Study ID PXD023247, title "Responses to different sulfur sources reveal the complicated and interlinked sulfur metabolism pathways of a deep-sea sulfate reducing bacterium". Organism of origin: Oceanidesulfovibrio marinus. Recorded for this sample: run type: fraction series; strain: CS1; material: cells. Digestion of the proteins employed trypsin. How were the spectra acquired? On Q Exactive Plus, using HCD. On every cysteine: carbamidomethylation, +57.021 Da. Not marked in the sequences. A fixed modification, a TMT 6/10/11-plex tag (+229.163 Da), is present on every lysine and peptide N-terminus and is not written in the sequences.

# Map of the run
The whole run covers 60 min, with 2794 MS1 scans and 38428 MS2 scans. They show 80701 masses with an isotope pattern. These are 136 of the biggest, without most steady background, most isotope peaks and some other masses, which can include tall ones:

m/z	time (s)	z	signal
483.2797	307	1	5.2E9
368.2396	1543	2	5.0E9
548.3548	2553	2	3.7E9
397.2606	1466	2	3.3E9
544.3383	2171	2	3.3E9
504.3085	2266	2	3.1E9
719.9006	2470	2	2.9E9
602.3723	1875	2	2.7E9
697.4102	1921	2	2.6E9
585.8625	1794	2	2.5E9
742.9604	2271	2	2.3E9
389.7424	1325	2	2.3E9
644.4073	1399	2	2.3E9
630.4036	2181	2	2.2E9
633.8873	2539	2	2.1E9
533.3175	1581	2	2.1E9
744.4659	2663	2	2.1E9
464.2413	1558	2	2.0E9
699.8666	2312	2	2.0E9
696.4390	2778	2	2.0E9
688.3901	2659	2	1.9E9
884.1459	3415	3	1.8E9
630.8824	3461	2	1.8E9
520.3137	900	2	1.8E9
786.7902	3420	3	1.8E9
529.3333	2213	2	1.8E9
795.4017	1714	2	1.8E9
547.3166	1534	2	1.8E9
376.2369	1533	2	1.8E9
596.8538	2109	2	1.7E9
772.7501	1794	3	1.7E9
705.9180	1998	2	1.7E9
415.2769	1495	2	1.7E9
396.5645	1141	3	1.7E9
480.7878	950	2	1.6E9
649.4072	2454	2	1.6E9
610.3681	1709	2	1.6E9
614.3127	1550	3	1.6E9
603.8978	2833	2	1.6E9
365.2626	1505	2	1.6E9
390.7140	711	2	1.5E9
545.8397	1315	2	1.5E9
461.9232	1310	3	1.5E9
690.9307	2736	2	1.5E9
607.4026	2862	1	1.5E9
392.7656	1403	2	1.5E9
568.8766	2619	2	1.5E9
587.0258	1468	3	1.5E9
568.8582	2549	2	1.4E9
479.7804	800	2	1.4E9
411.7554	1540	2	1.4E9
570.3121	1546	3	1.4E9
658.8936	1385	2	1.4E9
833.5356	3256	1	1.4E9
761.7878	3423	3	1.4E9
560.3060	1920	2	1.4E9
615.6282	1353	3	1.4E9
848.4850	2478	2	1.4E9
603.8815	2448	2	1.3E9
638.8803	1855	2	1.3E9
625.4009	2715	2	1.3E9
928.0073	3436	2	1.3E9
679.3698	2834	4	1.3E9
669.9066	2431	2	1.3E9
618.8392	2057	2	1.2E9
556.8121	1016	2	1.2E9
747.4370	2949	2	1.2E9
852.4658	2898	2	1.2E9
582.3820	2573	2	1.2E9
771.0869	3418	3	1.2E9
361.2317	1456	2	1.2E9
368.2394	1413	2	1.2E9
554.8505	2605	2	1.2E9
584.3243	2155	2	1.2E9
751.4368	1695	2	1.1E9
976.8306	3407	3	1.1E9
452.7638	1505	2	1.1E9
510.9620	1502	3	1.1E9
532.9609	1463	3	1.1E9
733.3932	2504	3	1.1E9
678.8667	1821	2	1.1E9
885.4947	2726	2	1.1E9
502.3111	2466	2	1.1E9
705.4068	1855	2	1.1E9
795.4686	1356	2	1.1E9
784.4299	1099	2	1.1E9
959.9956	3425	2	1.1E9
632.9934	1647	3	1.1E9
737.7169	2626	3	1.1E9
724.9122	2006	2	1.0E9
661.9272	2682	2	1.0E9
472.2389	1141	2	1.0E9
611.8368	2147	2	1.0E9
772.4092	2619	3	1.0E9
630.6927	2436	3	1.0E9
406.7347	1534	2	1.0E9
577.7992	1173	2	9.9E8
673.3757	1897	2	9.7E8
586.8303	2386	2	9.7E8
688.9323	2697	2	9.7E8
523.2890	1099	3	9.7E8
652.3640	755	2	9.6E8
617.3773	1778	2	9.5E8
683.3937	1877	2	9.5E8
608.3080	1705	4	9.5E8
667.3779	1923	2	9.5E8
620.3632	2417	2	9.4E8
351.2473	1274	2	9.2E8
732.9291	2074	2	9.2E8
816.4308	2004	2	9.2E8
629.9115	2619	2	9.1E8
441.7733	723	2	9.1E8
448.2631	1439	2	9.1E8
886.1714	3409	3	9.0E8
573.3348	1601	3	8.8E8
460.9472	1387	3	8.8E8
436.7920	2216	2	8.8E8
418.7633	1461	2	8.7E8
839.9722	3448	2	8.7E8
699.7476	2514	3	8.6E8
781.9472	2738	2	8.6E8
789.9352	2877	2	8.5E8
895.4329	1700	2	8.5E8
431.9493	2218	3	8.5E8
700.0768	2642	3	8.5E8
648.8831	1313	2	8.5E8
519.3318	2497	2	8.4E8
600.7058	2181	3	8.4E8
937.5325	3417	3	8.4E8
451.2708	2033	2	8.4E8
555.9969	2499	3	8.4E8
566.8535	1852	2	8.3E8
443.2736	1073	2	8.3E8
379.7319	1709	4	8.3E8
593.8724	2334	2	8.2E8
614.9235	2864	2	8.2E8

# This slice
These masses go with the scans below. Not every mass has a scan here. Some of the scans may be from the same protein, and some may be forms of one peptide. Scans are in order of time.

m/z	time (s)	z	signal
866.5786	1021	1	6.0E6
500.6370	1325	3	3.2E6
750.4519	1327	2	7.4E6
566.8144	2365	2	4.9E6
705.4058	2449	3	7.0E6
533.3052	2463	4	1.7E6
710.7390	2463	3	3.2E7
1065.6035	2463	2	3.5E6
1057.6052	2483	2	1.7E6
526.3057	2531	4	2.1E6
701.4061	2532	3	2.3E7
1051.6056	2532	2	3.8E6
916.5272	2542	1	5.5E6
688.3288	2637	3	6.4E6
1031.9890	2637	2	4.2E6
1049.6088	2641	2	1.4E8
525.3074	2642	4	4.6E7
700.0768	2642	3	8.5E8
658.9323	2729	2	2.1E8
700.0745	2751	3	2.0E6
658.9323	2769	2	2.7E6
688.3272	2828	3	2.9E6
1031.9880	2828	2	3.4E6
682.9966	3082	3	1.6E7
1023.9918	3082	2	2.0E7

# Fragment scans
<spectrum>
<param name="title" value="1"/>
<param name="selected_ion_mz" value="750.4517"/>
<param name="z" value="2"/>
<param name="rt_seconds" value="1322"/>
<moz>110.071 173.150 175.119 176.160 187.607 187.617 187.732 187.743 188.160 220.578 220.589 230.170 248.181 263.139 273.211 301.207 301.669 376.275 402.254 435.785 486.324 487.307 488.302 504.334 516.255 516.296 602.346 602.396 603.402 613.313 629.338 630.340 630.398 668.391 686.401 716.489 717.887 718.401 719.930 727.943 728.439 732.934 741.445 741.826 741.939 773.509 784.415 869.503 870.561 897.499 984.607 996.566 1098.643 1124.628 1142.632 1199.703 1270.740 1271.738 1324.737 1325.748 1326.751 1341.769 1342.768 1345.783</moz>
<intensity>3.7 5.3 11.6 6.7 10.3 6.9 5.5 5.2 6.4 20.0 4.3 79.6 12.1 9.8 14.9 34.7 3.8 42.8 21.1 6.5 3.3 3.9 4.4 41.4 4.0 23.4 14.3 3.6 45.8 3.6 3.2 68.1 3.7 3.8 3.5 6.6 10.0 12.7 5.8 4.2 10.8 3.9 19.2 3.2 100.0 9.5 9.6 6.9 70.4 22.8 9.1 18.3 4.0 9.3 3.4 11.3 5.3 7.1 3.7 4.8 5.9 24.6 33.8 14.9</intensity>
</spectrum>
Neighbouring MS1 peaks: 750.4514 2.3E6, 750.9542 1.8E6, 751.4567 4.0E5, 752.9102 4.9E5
Proposed peptide: ATNNPGIVQK (near certain, 99%)
From: ABC transporter substrate-binding protein (DQK91_19555, A0A6P1ZEQ2)
Fragment ions:
- 741.939: precursor-NH3++
- 230.170: tag ion
- 870.561: y6
- 630.340: b4
- 603.402: y3
- 376.275: y1
- 504.334: y2
- 301.207: b1
- 516.296: b3
- 897.499: b7
- 402.254: b2
- 741.445: precursor-H2O++
- 996.566: b8
- 273.211: a1
- 602.346: a4
- 1199.703: y9
- 784.415: b6
- 773.509: y5
- 1124.628: b9
- 984.607: y7
- 869.503: a7
- 716.489: y4
- 435.785: y6++
- 488.302: a3
- 1098.643: y8
- 487.307: y2-NH3
- 613.313: b4-NH3
- 486.324: y2-H2O

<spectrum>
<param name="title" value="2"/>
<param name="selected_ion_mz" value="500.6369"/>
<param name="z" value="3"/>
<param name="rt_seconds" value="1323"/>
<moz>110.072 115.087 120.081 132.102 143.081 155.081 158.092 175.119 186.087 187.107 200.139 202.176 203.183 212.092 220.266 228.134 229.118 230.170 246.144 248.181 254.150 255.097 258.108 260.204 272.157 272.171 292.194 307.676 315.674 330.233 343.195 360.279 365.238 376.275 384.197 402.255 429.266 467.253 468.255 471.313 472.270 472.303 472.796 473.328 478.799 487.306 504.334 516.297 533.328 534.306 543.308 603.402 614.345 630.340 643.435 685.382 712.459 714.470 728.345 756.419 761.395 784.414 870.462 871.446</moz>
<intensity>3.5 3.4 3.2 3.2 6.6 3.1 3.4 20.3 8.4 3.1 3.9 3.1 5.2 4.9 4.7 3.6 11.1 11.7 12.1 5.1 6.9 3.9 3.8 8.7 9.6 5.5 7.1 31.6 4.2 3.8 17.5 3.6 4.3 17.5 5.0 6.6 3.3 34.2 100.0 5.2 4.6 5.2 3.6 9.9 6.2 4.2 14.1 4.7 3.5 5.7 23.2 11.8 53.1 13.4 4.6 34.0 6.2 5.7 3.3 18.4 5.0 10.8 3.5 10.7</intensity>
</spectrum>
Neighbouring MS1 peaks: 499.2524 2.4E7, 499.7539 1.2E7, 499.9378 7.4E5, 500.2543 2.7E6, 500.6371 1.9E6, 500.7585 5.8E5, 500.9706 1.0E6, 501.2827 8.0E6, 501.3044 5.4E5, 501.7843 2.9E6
Same neutral mass as scan 1, in a different charge state and at about the same time. Recurring here: that scan's b2, b3, b4, b6, y1, y2 and y3.
Proposed peptide: ATNNPGIVQK (very likely, 90%)
From: ABC transporter substrate-binding protein (DQK91_19555, A0A6P1ZEQ2)
Fragment ions:
- 756.419: a6
- 376.275: y1
- 504.334: y2
- 630.340: b4
- 603.402: y3
- 230.170: tag ion
- 784.414: b6
- 402.255: b2
- 516.297: b3
- 487.306: y2-NH3

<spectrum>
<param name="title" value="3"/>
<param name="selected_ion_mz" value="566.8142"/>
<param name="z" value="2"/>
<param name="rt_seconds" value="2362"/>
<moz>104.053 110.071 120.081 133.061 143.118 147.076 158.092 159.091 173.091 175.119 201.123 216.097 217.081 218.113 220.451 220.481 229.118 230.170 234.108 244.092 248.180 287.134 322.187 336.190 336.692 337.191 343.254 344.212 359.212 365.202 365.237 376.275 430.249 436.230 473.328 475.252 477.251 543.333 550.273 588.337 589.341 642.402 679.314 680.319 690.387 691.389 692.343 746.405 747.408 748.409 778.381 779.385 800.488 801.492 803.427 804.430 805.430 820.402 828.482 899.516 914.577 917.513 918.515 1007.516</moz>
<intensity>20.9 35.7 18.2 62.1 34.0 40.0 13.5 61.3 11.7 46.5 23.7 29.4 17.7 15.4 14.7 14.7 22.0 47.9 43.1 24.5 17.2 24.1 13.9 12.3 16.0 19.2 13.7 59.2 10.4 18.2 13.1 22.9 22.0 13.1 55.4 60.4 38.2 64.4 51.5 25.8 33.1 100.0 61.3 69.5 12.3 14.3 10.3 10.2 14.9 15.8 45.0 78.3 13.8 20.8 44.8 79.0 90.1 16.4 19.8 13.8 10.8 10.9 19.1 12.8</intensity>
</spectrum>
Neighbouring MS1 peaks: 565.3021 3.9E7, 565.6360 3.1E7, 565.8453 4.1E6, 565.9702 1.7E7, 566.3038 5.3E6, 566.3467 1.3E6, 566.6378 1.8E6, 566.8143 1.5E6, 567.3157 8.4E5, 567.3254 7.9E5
Proposed peptide: EAIVWATN (near certain, 99%)
From: ABC transporter substrate-binding protein (DQK91_19555, A0A6P1ZEQ2)
Fragment ions:
- 642.402: b4
- 543.333: b3
- 133.061: y1
- 159.091: Imm-W
- 230.170: tag ion
- 234.108: y2
- 216.097: y2-H2O
- 287.134: y3-H2O
- 430.249: b2
- 828.482: b5
- 217.081: y2-NH3
- 899.516: b6
- 800.488: a5
- 359.212: b1

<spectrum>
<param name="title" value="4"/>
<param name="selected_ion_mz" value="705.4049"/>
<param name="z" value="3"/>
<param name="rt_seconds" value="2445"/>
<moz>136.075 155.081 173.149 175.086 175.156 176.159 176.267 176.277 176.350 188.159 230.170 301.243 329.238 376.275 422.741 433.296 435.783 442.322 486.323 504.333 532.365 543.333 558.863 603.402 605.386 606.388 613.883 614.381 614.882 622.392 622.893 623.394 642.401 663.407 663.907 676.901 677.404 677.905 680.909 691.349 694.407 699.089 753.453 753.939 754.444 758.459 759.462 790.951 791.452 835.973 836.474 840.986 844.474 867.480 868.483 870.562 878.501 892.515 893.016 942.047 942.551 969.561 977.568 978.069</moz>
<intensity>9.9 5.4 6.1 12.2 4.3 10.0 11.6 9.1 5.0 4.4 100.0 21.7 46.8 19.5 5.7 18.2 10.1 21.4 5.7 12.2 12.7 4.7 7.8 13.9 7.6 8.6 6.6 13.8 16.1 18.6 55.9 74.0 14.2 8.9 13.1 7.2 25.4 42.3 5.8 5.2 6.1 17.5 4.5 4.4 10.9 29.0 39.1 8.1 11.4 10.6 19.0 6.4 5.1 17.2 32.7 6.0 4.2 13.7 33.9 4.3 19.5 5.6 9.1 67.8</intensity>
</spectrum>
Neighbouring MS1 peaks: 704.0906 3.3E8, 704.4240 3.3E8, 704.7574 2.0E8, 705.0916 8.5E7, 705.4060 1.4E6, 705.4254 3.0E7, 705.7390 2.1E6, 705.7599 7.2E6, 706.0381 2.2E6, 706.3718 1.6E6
Proposed peptide: EAIVW[Oxidation]ATNNPGIVQK (toss-up, 40%)
From: ABC transporter substrate-binding protein (DQK91_19555, A0A6P1ZEQ2), if the peptide is right
Fragment ions:
- 230.170: tag ion
- 376.275: y1
- 642.401: b4
- 603.402: y3
- 504.333: y2
- 435.783: y6++
- 870.562: y6
- 486.323: y2-H2O
- 844.474: b5
- 543.333: b3
- 878.501: y14++

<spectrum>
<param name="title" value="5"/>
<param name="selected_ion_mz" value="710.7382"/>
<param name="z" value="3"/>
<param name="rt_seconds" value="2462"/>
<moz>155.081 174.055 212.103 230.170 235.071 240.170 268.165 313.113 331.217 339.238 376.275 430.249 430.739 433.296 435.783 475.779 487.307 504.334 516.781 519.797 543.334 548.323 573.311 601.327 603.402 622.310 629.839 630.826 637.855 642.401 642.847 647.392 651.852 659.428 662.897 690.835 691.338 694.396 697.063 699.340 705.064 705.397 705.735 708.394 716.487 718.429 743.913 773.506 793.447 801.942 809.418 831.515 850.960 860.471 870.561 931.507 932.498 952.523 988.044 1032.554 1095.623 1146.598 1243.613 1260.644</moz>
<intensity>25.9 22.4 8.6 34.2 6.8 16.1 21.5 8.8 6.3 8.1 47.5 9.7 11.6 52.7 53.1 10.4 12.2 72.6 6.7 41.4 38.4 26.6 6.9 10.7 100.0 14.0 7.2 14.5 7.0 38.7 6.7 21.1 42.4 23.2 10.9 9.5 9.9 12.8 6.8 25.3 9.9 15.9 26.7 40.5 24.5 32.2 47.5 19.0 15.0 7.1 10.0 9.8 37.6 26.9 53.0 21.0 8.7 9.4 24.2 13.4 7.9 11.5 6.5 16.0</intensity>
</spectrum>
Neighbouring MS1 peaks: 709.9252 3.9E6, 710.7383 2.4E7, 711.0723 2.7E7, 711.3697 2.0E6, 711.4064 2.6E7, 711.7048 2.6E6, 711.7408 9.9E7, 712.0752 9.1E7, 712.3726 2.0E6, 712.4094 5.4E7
Compared with scan 2, this peptide measures about 630.30 Da heavier. Shared peaks include that scan's y1, y2 and y3. Moved by the same mass: scan 2's b2 to 1032.554 (b7 here), b3 to 1146.598 (b8 here), b4 to 1260.644 (b9 here).
Proposed peptide: EAIVW[Dioxidation]ATNNPGIVQK (very likely, 90%)
From: ABC transporter substrate-binding protein (DQK91_19555, A0A6P1ZEQ2)
Fragment ions:
- 603.402: y3
- 504.334: y2
- 435.783: y6++
- 870.561: y6
- 376.275: y1
- 642.401: b4
- 543.334: b3
- 230.170: tag ion
- 860.471: b5
- 705.735: precursor-NH3+++ 2nd isotope
- 155.081: int(PG)
- 716.487: y4
- 268.165: int(PGI)
- 931.507: b6
- 773.506: y5
- 1260.644: b9
- 705.397: precursor-NH3+++ isotope
- 1032.554: b7
- 487.307: y2-NH3
- 1146.598: b8
- 705.064: precursor-NH3+++
- 430.249: b2
- 212.103: int(NP)
- 1243.613: b9-NH3
- 331.217: a1

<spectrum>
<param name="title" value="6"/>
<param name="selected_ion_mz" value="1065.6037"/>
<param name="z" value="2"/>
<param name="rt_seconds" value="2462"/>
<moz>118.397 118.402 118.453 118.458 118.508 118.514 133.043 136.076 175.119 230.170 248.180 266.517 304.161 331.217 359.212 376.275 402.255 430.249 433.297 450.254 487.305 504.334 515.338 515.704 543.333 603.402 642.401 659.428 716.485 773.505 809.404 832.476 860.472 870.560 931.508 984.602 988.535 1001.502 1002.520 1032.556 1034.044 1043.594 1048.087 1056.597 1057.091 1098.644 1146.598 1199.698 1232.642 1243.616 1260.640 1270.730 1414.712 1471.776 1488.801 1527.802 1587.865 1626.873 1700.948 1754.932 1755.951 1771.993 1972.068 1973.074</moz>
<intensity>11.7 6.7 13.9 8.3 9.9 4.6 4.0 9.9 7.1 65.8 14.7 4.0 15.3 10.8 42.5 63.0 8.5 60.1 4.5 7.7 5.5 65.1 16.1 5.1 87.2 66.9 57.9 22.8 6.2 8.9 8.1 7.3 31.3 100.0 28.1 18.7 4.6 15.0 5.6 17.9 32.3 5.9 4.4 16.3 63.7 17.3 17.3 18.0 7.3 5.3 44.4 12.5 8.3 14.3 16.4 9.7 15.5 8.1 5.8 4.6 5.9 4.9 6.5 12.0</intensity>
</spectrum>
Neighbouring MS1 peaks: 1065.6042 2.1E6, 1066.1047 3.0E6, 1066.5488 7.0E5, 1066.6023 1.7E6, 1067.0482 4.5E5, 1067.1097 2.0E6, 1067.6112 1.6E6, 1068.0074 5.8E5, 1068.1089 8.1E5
Same neutral mass as scan 5, at another charge and at about the same time. The peaks in common include that scan's b8, b9, y1, y2, y3, y4, y5 and y6.
Proposed peptide: EAIVW[Dioxidation]ATNNPGIVQK (very likely, 90%)
From: ABC transporter substrate-binding protein (DQK91_19555, A0A6P1ZEQ2)
Fragment ions:
- 870.560: y6
- 543.333: b3
- 603.402: y3
- 230.170: tag ion
- 504.334: y2
- 1057.091: precursor-NH3++
- 376.275: y1
- 430.249: b2
- 642.401: b4
- 1260.640: b9
- 359.212: b1
- 860.472: b5
- 931.508: b6
- 984.602: y7
- 1199.698: y9
- 1032.556: b7
- 1146.598: b8
- 1098.644: y8
- 1488.801: y11
- 1056.597: precursor-H2O++
- 515.338: a3
- 1587.865: y12
- 1471.776: y11-NH3
- 1270.730: y10
- 331.217: a1
- 1527.802: b12
- 773.505: y5
- 402.255: a2
- 1414.712: b11
- 1626.873: b13
- 832.476: a5
- 1232.642: a9
- 716.485: y4
- 1700.948: y13
- 487.305: y2-NH3
- 1243.616: b9-NH3
- 1771.993: y14
- 1754.932: b14

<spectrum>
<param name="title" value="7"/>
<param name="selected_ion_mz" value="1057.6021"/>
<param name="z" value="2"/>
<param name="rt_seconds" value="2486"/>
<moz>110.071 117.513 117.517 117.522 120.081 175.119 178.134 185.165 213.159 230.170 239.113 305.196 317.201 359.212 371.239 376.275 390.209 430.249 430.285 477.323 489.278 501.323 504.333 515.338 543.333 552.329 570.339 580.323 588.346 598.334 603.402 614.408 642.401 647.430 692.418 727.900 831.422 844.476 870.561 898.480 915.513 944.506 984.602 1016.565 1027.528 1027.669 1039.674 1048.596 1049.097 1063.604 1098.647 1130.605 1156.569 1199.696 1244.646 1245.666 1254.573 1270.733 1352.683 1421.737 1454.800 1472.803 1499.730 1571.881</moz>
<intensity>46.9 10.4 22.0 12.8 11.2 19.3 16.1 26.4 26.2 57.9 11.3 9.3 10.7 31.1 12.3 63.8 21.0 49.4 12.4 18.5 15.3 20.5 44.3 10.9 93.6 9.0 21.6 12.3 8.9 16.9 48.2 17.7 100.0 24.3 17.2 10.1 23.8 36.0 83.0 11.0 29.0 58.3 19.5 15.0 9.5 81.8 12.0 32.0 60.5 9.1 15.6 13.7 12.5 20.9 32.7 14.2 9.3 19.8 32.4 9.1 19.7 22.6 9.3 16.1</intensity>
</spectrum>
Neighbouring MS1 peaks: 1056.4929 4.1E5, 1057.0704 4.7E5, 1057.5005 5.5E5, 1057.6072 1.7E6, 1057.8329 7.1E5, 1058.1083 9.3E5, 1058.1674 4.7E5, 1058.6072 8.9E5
Relative to scan 5, this peptide measures about 16.00 Da lighter. Recurring here: that scan's b2, b3, b4, y1, y2, y3 and y6. Shifted by that mass: scan 5's b5 to 844.476, b6 to 915.513, b7 to 1016.565, b8 to 1130.605, b9 to 1244.646.
Proposed peptide: EAIVW[Oxidation]ATNNPGIVQK (very likely, 90%)
From: ABC transporter substrate-binding protein (DQK91_19555, A0A6P1ZEQ2)
Fragment ions:
- 642.401: b4
- 543.333: b3
- 870.561: y6
- 376.275: y1
- 1049.097: precursor-NH3++
- 230.170: tag ion
- 430.249: b2
- 603.402: y3
- 504.333: y2
- 844.476: b5
- 1244.646: b9
- 1048.596: precursor-H2O++
- 359.212: b1
- 915.513: b6
- 185.165: int(IV-CO)
- 213.159: int(IV)
- 1472.803: y11
- 1199.696: y9
- 1270.733: y10
- 1454.800: y11-H2O
- 984.602: y7
- 614.408: a4
- 1571.881: y12
- 1098.647: y8
- 1016.565: b7
- 1130.605: b8
- 515.338: a3
- 727.900: y11-H2O++

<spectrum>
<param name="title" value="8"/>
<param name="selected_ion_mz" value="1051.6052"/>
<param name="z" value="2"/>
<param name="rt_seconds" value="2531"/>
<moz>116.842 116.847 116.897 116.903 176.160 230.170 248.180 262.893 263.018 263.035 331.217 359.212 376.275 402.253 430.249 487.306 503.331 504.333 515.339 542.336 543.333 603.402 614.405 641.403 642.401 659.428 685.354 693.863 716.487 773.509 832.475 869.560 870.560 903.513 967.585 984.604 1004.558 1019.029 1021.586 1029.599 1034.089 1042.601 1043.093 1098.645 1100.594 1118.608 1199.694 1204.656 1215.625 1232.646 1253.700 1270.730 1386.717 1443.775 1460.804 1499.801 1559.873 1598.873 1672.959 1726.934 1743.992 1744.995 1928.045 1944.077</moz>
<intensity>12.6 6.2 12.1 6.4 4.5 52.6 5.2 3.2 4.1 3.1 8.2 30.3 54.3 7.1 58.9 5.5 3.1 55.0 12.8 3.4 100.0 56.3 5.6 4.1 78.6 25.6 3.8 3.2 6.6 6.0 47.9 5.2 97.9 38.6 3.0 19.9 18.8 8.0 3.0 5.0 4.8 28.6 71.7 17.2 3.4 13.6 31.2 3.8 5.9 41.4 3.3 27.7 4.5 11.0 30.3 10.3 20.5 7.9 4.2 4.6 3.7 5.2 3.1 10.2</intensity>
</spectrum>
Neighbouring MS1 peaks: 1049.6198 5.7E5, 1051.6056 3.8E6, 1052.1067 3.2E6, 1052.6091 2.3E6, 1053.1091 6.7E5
Relative to scan 7, this peptide measures about 11.99 Da lighter. Recurring here: that scan's y1, y2, y3, y6, y7, y8, y9 and y10. Shifted by that mass: scan 7's b5 to 832.475, b6 to 903.513, b7 to 1004.558, b8 to 1118.608, b9 to 1232.646.
Proposed peptide: EAIVW[Trp->Kynurenin]ATNNPGIVQK (very likely, 90%)
From: ABC transporter substrate-binding protein (DQK91_19555, A0A6P1ZEQ2)
Fragment ions:
- 543.333: b3
- 870.560: y6
- 642.401: b4
- 1043.093: precursor-NH3++
- 430.249: b2
- 603.402: y3
- 504.333: y2
- 376.275: y1
- 230.170: tag ion
- 832.475: b5
- 1232.646: b9
- 903.513: b6
- 1199.694: y9
- 1460.804: y11
- 359.212: b1
- 1042.601: precursor-H2O++
- 1270.730: y10
- 1559.873: y12
- 984.604: y7
- 1004.558: b7
- 1098.645: y8
- 1118.608: b8
- 515.339: a3
- 1443.775: y11-NH3
- 1499.801: b12
- 331.217: a1
- 1598.873: b13
- 402.253: a2
- 716.487: y4
- 773.509: y5
- 1215.625: b9-NH3
- 614.405: a4
- 487.306: y2-NH3
- 1744.995: y14 isotope
- 1726.934: b14
- 1386.717: b11
- 1672.959: y13
- 1204.656: a9
- 1743.992: y14
- 1100.594: b8-H2O
- 1253.700: y10-NH3
- 967.585: y7-NH3

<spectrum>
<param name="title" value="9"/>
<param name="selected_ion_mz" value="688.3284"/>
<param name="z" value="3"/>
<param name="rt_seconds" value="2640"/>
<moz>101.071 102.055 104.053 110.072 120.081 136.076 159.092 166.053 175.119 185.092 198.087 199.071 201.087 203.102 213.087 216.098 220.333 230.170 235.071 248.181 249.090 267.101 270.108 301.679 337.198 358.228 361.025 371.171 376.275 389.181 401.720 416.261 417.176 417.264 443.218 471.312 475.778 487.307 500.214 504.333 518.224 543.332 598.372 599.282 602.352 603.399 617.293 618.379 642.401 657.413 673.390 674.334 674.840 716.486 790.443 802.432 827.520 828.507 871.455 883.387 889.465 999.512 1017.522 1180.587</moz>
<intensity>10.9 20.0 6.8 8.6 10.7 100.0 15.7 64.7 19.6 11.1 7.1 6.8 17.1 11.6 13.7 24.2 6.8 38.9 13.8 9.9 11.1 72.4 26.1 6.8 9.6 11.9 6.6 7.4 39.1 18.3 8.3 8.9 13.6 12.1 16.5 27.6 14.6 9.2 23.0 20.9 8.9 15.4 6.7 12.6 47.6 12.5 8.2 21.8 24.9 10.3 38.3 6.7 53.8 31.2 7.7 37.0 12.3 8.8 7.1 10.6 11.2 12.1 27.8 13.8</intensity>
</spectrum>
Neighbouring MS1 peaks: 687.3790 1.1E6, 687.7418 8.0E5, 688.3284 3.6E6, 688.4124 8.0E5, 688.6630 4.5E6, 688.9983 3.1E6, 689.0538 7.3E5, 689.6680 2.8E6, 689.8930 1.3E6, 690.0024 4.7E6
Proposed peptide: QLMAESQYPDGFTVTM[Oxidation] (near certain, 99%)
From: ABC transporter substrate-binding protein (DQK91_19555, A0A6P1ZEQ2)
Fragment ions:
- 136.076: Imm-Y
- 267.101: y2
- 166.053: y1
- 602.352: b3
- 230.170: tag ion
- 673.390: b4
- 802.432: b5
- 1017.522: b7
- 471.312: b2
- 270.108: int(PDG)
- 216.098: int(SQ)
- 102.055: Imm-E
- 389.181: int(QYP)
- 201.087: int(AE)
- 1180.587: b8
- 213.087: int(PD)
- 417.176: int(PDGF)
- 999.512: b7-H2O
- 358.228: b1
- 203.102: y2-CH4SO
- 889.465: b6
- 249.090: y2-H2O
- 185.092: int(PD-CO)
- 101.071: Imm-Q
- 120.081: Imm-F
- 883.387: y8
- 518.224: int(PDGFT)
- 617.293: int(PDGFTV)
- 198.087: int(SQ-H2O)
- 871.455: b6-H2O
- 104.053: Imm-M

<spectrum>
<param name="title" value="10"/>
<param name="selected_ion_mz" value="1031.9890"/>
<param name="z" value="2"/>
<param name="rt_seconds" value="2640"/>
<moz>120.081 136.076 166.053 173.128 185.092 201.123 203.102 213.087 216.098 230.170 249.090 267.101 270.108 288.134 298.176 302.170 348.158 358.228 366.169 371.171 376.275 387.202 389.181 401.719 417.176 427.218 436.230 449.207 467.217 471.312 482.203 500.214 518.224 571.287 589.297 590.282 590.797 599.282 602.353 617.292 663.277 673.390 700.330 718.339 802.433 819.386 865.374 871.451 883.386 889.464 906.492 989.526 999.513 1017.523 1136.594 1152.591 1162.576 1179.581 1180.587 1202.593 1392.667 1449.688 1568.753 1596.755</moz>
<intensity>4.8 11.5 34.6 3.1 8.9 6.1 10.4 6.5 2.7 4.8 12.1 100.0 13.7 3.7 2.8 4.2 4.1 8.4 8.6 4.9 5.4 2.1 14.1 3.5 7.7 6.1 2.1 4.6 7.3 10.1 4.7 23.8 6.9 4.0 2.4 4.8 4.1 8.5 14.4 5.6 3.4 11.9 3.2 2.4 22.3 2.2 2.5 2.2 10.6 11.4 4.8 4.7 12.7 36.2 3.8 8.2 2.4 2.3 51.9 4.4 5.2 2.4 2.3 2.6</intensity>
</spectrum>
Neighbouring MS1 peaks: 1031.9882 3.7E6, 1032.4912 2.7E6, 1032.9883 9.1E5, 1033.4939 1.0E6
The same neutral mass as scan 9, at another charge and at about the same time. Shared peaks include scan 9's b4, b5, b6, b7, b8, y1, y2 and y8.
Proposed peptide: QLMAESQYPDGFTVTM[Oxidation] (near certain, 99%)
From: ABC transporter substrate-binding protein (DQK91_19555, A0A6P1ZEQ2)
Fragment ions:
- 267.101: y2
- 1180.587: b8
- 1017.523: b7
- 166.053: y1
- 802.433: b5
- 602.353: b3
- 389.181: int(QYP)
- 270.108: int(PDG)
- 999.513: b7-H2O
- 249.090: y2-H2O
- 673.390: b4
- 136.076: Imm-Y
- 889.464: b6
- 883.386: y8
- 203.102: y2-CH4SO
- 471.312: b2
- 185.092: int(PD-CO)
- 366.169: y3
- 358.228: b1
- 1152.591: a8
- 417.176: int(PDGF)
- 467.217: y4
- 518.224: int(PDGFT)
- 213.087: int(PD)
- 201.123: int(TV)
- 617.292: int(PDGFTV)
- 1392.667: b10
- 120.081: Imm-F
- 230.170: tag ion
- 989.526: a7
- 449.207: y4-H2O
- 302.170: y3-CH4SO
- 348.158: y3-H2O
- 173.128: int(TV-CO)
- 216.098: int(SQ)
- 1596.755: b12
- 865.374: y8-H2O
- 1449.688: b11
- 1162.576: b8-H2O
- 1568.753: a12
- 871.451: b6-H2O
- 819.386: y8-CH4SO

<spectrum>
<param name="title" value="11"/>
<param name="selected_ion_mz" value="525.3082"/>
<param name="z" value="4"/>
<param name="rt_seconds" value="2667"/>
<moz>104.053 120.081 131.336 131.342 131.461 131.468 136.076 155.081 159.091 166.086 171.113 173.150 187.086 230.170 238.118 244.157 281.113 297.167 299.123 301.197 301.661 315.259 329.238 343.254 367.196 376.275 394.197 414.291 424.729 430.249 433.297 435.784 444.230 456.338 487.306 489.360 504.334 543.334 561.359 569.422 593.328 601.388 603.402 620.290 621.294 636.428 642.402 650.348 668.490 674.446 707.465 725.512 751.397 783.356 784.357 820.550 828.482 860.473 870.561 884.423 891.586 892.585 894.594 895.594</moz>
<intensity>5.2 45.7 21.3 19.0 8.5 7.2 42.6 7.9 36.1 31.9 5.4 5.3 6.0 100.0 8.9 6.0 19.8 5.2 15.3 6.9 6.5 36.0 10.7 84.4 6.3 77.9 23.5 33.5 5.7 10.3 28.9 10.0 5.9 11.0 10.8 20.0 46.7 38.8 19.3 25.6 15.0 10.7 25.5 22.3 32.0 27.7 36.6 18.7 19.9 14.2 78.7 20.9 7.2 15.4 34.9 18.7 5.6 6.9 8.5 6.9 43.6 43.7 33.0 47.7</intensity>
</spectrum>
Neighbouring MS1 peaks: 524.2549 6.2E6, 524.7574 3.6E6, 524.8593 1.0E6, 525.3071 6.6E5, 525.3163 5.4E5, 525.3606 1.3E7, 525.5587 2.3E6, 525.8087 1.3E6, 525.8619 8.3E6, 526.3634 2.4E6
Compared with scan 8, this peptide measures about 3.99 Da lighter. The peaks in common include that scan's b2, b3, b4, y1, y2, y3 and y6. Shifted by that mass: scan 8's b5 to 828.482.
Proposed peptide: EAIVWATNNPGIVQK (near certain, 99%)
From: ABC transporter substrate-binding protein (DQK91_19555, A0A6P1ZEQ2)
Fragment ions:
- 230.170: tag ion
- 376.275: y1
- 504.334: y2
- 543.334: b3
- 642.402: b4
- 159.091: Imm-W
- 603.402: y3
- 487.306: y2-NH3
- 430.249: b2
- 435.784: y6++
- 870.561: y6
- 244.157: y2-NH3++
- 828.482: b5

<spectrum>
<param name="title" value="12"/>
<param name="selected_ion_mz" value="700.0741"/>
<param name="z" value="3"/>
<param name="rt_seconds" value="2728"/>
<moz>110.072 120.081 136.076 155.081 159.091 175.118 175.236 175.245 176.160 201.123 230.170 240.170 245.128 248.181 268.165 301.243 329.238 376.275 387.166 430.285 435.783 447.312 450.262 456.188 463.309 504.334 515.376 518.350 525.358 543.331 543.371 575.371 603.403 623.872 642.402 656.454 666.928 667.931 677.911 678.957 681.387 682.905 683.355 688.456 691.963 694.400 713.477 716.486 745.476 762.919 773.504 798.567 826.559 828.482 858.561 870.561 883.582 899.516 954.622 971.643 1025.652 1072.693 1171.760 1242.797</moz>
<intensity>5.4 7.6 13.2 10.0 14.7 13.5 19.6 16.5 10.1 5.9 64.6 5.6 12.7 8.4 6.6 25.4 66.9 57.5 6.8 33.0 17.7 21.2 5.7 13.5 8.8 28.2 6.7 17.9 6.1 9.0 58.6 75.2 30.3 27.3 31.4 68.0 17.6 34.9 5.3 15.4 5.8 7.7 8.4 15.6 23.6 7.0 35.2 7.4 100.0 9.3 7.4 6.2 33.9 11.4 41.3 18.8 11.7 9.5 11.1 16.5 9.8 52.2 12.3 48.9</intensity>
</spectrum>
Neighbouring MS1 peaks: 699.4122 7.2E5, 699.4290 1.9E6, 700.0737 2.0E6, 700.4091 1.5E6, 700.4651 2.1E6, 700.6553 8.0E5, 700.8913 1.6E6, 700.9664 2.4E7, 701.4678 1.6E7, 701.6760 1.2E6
Same neutral mass as scan 11, in a different charge state. Recurring here: scan 11's b3, b4, b5, y1, y2, y3, y6 and y6++.
Proposed peptide: EAIVWATNNPGIVQK (near certain, 99%)
From: ABC transporter substrate-binding protein (DQK91_19555, A0A6P1ZEQ2)
Fragment ions:
- 230.170: tag ion
- 376.275: y1
- 642.402: b4
- 603.403: y3
- 504.334: y2
- 870.561: y6
- 435.783: y6++
- 159.091: Imm-W
- 828.482: b5
- 899.516: b6
- 543.331: b3
- 716.486: y4
- 773.504: y5
- 694.400: precursor-NH3+++

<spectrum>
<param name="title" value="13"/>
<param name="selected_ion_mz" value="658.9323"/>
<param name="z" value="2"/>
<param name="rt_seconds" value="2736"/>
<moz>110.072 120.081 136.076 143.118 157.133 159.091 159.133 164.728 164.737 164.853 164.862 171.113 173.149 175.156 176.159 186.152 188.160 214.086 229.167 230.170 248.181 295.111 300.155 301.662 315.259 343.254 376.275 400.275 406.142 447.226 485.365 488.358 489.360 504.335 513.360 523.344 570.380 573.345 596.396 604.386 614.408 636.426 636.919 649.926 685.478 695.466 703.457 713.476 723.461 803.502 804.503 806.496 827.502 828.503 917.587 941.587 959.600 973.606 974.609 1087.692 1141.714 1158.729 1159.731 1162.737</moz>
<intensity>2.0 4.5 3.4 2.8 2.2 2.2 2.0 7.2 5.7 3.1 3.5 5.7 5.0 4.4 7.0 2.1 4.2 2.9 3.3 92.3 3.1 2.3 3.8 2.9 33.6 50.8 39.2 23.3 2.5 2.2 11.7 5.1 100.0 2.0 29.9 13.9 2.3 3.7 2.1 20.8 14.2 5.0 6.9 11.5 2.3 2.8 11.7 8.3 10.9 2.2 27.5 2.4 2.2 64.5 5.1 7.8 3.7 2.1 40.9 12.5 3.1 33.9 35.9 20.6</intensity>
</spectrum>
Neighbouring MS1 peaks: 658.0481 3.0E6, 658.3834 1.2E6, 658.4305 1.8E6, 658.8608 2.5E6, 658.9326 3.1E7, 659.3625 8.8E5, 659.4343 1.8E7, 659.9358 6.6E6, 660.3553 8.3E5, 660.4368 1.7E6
Proposed peptide: IGITVDLK (near certain, 99%)
From: ABC transporter substrate-binding protein (DQK91_19555, A0A6P1ZEQ2)
Fragment ions:
- 489.360: y2
- 230.170: tag ion
- 828.503: b6
- 343.254: b1
- 974.609: y7
- 376.275: y1
- 315.259: a1
- 513.360: b3
- 804.503: y5
- 400.275: b2
- 604.386: y3
- 614.408: b4
- 703.457: y4
- 485.365: a3
- 649.926: precursor-H2O++
- 713.476: b5
- 941.587: b7
- 171.113: int(GI)
- 917.587: y6
- 143.118: int(GI-CO)
- 695.466: b5-H2O
- 685.478: a5
- 596.396: b4-H2O

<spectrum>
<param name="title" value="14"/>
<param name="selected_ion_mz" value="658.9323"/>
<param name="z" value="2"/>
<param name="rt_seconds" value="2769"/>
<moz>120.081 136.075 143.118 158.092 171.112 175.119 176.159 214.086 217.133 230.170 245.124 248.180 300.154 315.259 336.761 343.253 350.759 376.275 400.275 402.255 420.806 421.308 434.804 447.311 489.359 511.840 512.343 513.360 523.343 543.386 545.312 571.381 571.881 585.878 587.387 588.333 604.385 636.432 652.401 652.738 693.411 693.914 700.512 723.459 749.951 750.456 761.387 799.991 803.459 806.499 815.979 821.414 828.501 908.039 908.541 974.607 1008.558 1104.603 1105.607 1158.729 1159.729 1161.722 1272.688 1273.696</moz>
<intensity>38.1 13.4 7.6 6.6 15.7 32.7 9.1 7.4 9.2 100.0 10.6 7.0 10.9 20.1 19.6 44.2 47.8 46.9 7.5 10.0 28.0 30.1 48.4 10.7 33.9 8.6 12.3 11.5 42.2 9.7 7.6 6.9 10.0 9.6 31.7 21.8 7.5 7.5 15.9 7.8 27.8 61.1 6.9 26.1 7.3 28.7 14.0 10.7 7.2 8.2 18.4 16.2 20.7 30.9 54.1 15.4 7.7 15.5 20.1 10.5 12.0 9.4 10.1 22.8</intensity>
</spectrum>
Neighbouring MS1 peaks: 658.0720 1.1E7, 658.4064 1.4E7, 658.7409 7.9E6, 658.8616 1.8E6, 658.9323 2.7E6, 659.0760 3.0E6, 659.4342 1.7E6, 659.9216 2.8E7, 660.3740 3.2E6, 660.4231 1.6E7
The same precursor as scan 13. The peaks in common include that scan's b1, b2, b3, b6, y1, y2, y3 and y7.
Proposed peptide: IGITVDLK (near certain, 99%)
From: ABC transporter substrate-binding protein (DQK91_19555, A0A6P1ZEQ2)
Fragment ions:
- 230.170: tag ion
- 376.275: y1
- 343.253: b1
- 489.359: y2
- 828.501: b6
- 315.259: a1
- 974.607: y7
- 513.360: b3
- 400.275: b2
- 604.385: y3

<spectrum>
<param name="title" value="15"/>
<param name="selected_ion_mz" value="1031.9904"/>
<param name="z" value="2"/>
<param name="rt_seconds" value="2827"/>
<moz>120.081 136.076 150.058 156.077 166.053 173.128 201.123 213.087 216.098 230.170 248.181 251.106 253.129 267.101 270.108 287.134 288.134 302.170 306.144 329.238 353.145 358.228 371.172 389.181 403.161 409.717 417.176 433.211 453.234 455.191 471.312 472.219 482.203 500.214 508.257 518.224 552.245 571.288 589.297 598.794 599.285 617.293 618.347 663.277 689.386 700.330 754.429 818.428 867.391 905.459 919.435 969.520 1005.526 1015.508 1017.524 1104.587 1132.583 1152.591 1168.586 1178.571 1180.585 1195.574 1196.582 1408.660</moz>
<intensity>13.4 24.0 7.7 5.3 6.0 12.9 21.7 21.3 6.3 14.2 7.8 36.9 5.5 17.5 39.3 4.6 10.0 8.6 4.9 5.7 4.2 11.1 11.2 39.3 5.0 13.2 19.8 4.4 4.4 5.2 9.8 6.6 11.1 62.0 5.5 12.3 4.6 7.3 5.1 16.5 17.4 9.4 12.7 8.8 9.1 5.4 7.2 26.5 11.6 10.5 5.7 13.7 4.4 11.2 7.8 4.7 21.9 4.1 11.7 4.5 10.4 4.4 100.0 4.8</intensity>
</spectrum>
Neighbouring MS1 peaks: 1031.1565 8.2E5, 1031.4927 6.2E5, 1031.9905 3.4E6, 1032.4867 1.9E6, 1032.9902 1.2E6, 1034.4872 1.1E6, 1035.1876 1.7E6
Proposed peptide: QLM[Oxidation]AESQYPDGFTVTM (near certain, 99%)
From: ABC transporter substrate-binding protein (DQK91_19555, A0A6P1ZEQ2)
Fragment ions:
- 1196.582: b8
- 270.108: int(PDG)
- 389.181: int(QYP)
- 251.106: y2
- 818.428: b5
- 136.076: Imm-Y
- 1132.583: b8-CH4SO
- 417.176: int(PDGF)
- 230.170: tag ion
- 969.520: b7-CH4SO
- 120.081: Imm-F
- 618.347: b3
- 518.224: int(PDGFT)
- 1168.586: a8
- 867.391: y8
- 1015.508: b7-H2O
- 358.228: b1
- 905.459: b6
- 288.134: int(GFT-H2O)
- 471.312: b2
- 617.293: int(PDGFTV)
- 689.386: b4
- 302.170: int(TVT)
- 150.058: y1
- 754.429: b5-CH4SO
- 306.144: int(GFT)
- 1408.660: b10
- 1178.571: b8-H2O
- 433.211: y4-H2O

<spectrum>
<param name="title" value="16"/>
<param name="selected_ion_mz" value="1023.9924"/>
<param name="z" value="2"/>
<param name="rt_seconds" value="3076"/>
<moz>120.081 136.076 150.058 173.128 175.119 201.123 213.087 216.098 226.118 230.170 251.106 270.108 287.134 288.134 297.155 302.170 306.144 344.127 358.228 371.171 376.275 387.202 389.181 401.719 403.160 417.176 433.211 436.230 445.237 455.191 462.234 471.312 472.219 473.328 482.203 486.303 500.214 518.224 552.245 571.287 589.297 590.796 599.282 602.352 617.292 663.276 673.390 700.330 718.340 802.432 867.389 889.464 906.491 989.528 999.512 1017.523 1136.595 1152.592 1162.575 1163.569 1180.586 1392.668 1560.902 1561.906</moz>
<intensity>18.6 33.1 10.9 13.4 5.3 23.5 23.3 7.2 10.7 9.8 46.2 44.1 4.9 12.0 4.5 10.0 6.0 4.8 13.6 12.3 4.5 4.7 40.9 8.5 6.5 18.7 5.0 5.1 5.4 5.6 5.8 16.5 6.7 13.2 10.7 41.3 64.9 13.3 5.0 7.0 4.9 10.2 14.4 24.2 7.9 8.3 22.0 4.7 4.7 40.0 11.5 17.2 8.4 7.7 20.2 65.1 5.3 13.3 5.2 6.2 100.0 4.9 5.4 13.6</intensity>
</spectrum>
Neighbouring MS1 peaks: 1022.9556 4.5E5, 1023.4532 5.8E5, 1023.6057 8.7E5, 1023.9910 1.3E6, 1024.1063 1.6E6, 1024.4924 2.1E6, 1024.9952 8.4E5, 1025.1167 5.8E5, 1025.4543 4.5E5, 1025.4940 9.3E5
Relative to scan 9, the neutral mass is about 15.99 Da lighter. The peaks in common include scan 9's b1, b2, b3, b4, b5, b6, b7 and b8. Shifted by that mass: that scan's y1 to 150.058, y2 to 251.106, y8 to 867.389.
Proposed peptide: QLMAESQYPDGFTVTM (near certain, 99%)
From: ABC transporter substrate-binding protein (DQK91_19555, A0A6P1ZEQ2)
Fragment ions:
- 1180.586: b8
- 1017.523: b7
- 251.106: y2
- 270.108: int(PDG)
- 389.181: int(QYP)
- 802.432: b5
- 136.076: Imm-Y
- 602.352: b3
- 201.123: int(TV)
- 213.087: int(PD)
- 673.390: b4
- 999.512: b7-H2O
- 417.176: int(PDGF)
- 120.081: Imm-F
- 889.464: b6
- 471.312: b2
- 358.228: b1
- 173.128: int(TV-CO)
- 518.224: int(PDGFT)
- 1152.592: a8
- 288.134: int(GFT-H2O)
- 867.389: y8
- 150.058: y1
- 302.170: int(TVT)
- 230.170: tag ion
- 617.292: int(PDGFTV)
- 989.528: a7
- 216.098: int(SQ)
- 1163.569: b8-NH3
- 306.144: int(GFT)
- 1162.575: b8-H2O
- 433.211: y4-H2O
- 1392.668: b10

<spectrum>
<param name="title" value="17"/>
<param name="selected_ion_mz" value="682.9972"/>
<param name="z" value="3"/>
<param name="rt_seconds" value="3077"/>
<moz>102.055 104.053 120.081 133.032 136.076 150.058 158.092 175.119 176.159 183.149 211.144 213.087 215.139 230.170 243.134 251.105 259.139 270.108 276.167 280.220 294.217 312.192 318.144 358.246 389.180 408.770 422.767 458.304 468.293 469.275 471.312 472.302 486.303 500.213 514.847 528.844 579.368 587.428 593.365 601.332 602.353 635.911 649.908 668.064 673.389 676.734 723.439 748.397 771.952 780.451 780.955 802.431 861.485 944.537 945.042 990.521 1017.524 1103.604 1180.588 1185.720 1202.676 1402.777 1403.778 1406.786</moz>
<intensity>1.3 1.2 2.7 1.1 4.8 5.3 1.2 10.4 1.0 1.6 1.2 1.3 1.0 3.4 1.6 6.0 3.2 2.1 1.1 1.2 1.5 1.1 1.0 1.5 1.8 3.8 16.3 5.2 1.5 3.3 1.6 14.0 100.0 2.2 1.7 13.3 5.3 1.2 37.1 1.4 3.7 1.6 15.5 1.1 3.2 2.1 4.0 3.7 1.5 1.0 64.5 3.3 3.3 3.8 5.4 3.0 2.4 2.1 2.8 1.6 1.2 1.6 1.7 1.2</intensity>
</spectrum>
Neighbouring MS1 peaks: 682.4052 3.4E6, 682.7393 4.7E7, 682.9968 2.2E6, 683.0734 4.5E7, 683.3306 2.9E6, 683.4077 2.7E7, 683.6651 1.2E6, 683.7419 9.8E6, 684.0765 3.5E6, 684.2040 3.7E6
The same neutral mass as scan 16, in a different charge state and at about the same time. Shared peaks include that scan's b2, b3, b4, b5, b7, b8, y1 and y2.
Proposed peptide: QLMAESQYPDGFTVTM (very likely, 90%)
From: ABC transporter substrate-binding protein (DQK91_19555, A0A6P1ZEQ2)
Fragment ions:
- 251.105: y2
- 150.058: y1
- 136.076: Imm-Y
- 602.353: b3
- 230.170: tag ion
- 802.431: b5
- 673.389: b4
- 1180.588: b8
- 120.081: Imm-F
- 1017.524: b7
- 471.312: b2
- 102.055: Imm-E
- 104.053: Imm-M

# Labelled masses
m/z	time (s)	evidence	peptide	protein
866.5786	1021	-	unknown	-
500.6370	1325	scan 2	ATNNPGIVQK	ABC transporter substrate-binding protein (A0A6P1ZEQ2)
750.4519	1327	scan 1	ATNNPGIVQK	ABC transporter substrate-binding protein (A0A6P1ZEQ2)
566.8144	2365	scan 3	EAIVWATN	ABC transporter substrate-binding protein (A0A6P1ZEQ2)
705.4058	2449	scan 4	EAIVW[Oxidation]ATNNPGIVQK (only a guess)	ABC transporter substrate-binding protein (A0A6P1ZEQ2), if the peptide is right
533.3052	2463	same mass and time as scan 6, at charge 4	EAIVW[Dioxidation]ATNNPGIVQK	ABC transporter substrate-binding protein (A0A6P1ZEQ2)
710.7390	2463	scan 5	EAIVW[Dioxidation]ATNNPGIVQK	ABC transporter substrate-binding protein (A0A6P1ZEQ2)
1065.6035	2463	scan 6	EAIVW[Dioxidation]ATNNPGIVQK	ABC transporter substrate-binding protein (A0A6P1ZEQ2)
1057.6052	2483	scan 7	EAIVW[Oxidation]ATNNPGIVQK	ABC transporter substrate-binding protein (A0A6P1ZEQ2)
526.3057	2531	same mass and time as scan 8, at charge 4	EAIVW[Trp->Kynurenin]ATNNPGIVQK	ABC transporter substrate-binding protein (A0A6P1ZEQ2)
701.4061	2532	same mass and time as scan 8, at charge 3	EAIVW[Trp->Kynurenin]ATNNPGIVQK	ABC transporter substrate-binding protein (A0A6P1ZEQ2)
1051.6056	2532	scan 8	EAIVW[Trp->Kynurenin]ATNNPGIVQK	ABC transporter substrate-binding protein (A0A6P1ZEQ2)
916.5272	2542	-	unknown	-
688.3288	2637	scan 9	QLMAESQYPDGFTVTM[Oxidation]	ABC transporter substrate-binding protein (A0A6P1ZEQ2)
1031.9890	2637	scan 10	QLMAESQYPDGFTVTM[Oxidation]	ABC transporter substrate-binding protein (A0A6P1ZEQ2)
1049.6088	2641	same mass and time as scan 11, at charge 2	EAIVWATNNPGIVQK	ABC transporter substrate-binding protein (A0A6P1ZEQ2)
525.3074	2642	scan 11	EAIVWATNNPGIVQK	ABC transporter substrate-binding protein (A0A6P1ZEQ2)
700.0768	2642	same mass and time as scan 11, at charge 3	EAIVWATNNPGIVQK	ABC transporter substrate-binding protein (A0A6P1ZEQ2)
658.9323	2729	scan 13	IGITVDLK	ABC transporter substrate-binding protein (A0A6P1ZEQ2)
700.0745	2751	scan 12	EAIVWATNNPGIVQK	ABC transporter substrate-binding protein (A0A6P1ZEQ2)
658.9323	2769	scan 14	IGITVDLK	ABC transporter substrate-binding protein (A0A6P1ZEQ2)
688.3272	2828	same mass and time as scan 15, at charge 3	QLM[Oxidation]AESQYPDGFTVTM	ABC transporter substrate-binding protein (A0A6P1ZEQ2)
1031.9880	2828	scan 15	QLM[Oxidation]AESQYPDGFTVTM	ABC transporter substrate-binding protein (A0A6P1ZEQ2)
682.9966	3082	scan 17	QLMAESQYPDGFTVTM	ABC transporter substrate-binding protein (A0A6P1ZEQ2)
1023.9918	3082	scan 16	QLMAESQYPDGFTVTM	ABC transporter substrate-binding protein (A0A6P1ZEQ2)

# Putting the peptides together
- Scans 1, 2, 3, 5, 6, 7, 8, 9, 10, 11, 12, 13, 14, 15, 16 and 17: 5 peptides of ABC transporter substrate-binding protein (DQK91_19555, A0A6P1ZEQ2). These scans cover residues 292-306, 341-356 and 380-387 of its 516 residues. Scan 4 may belong here too.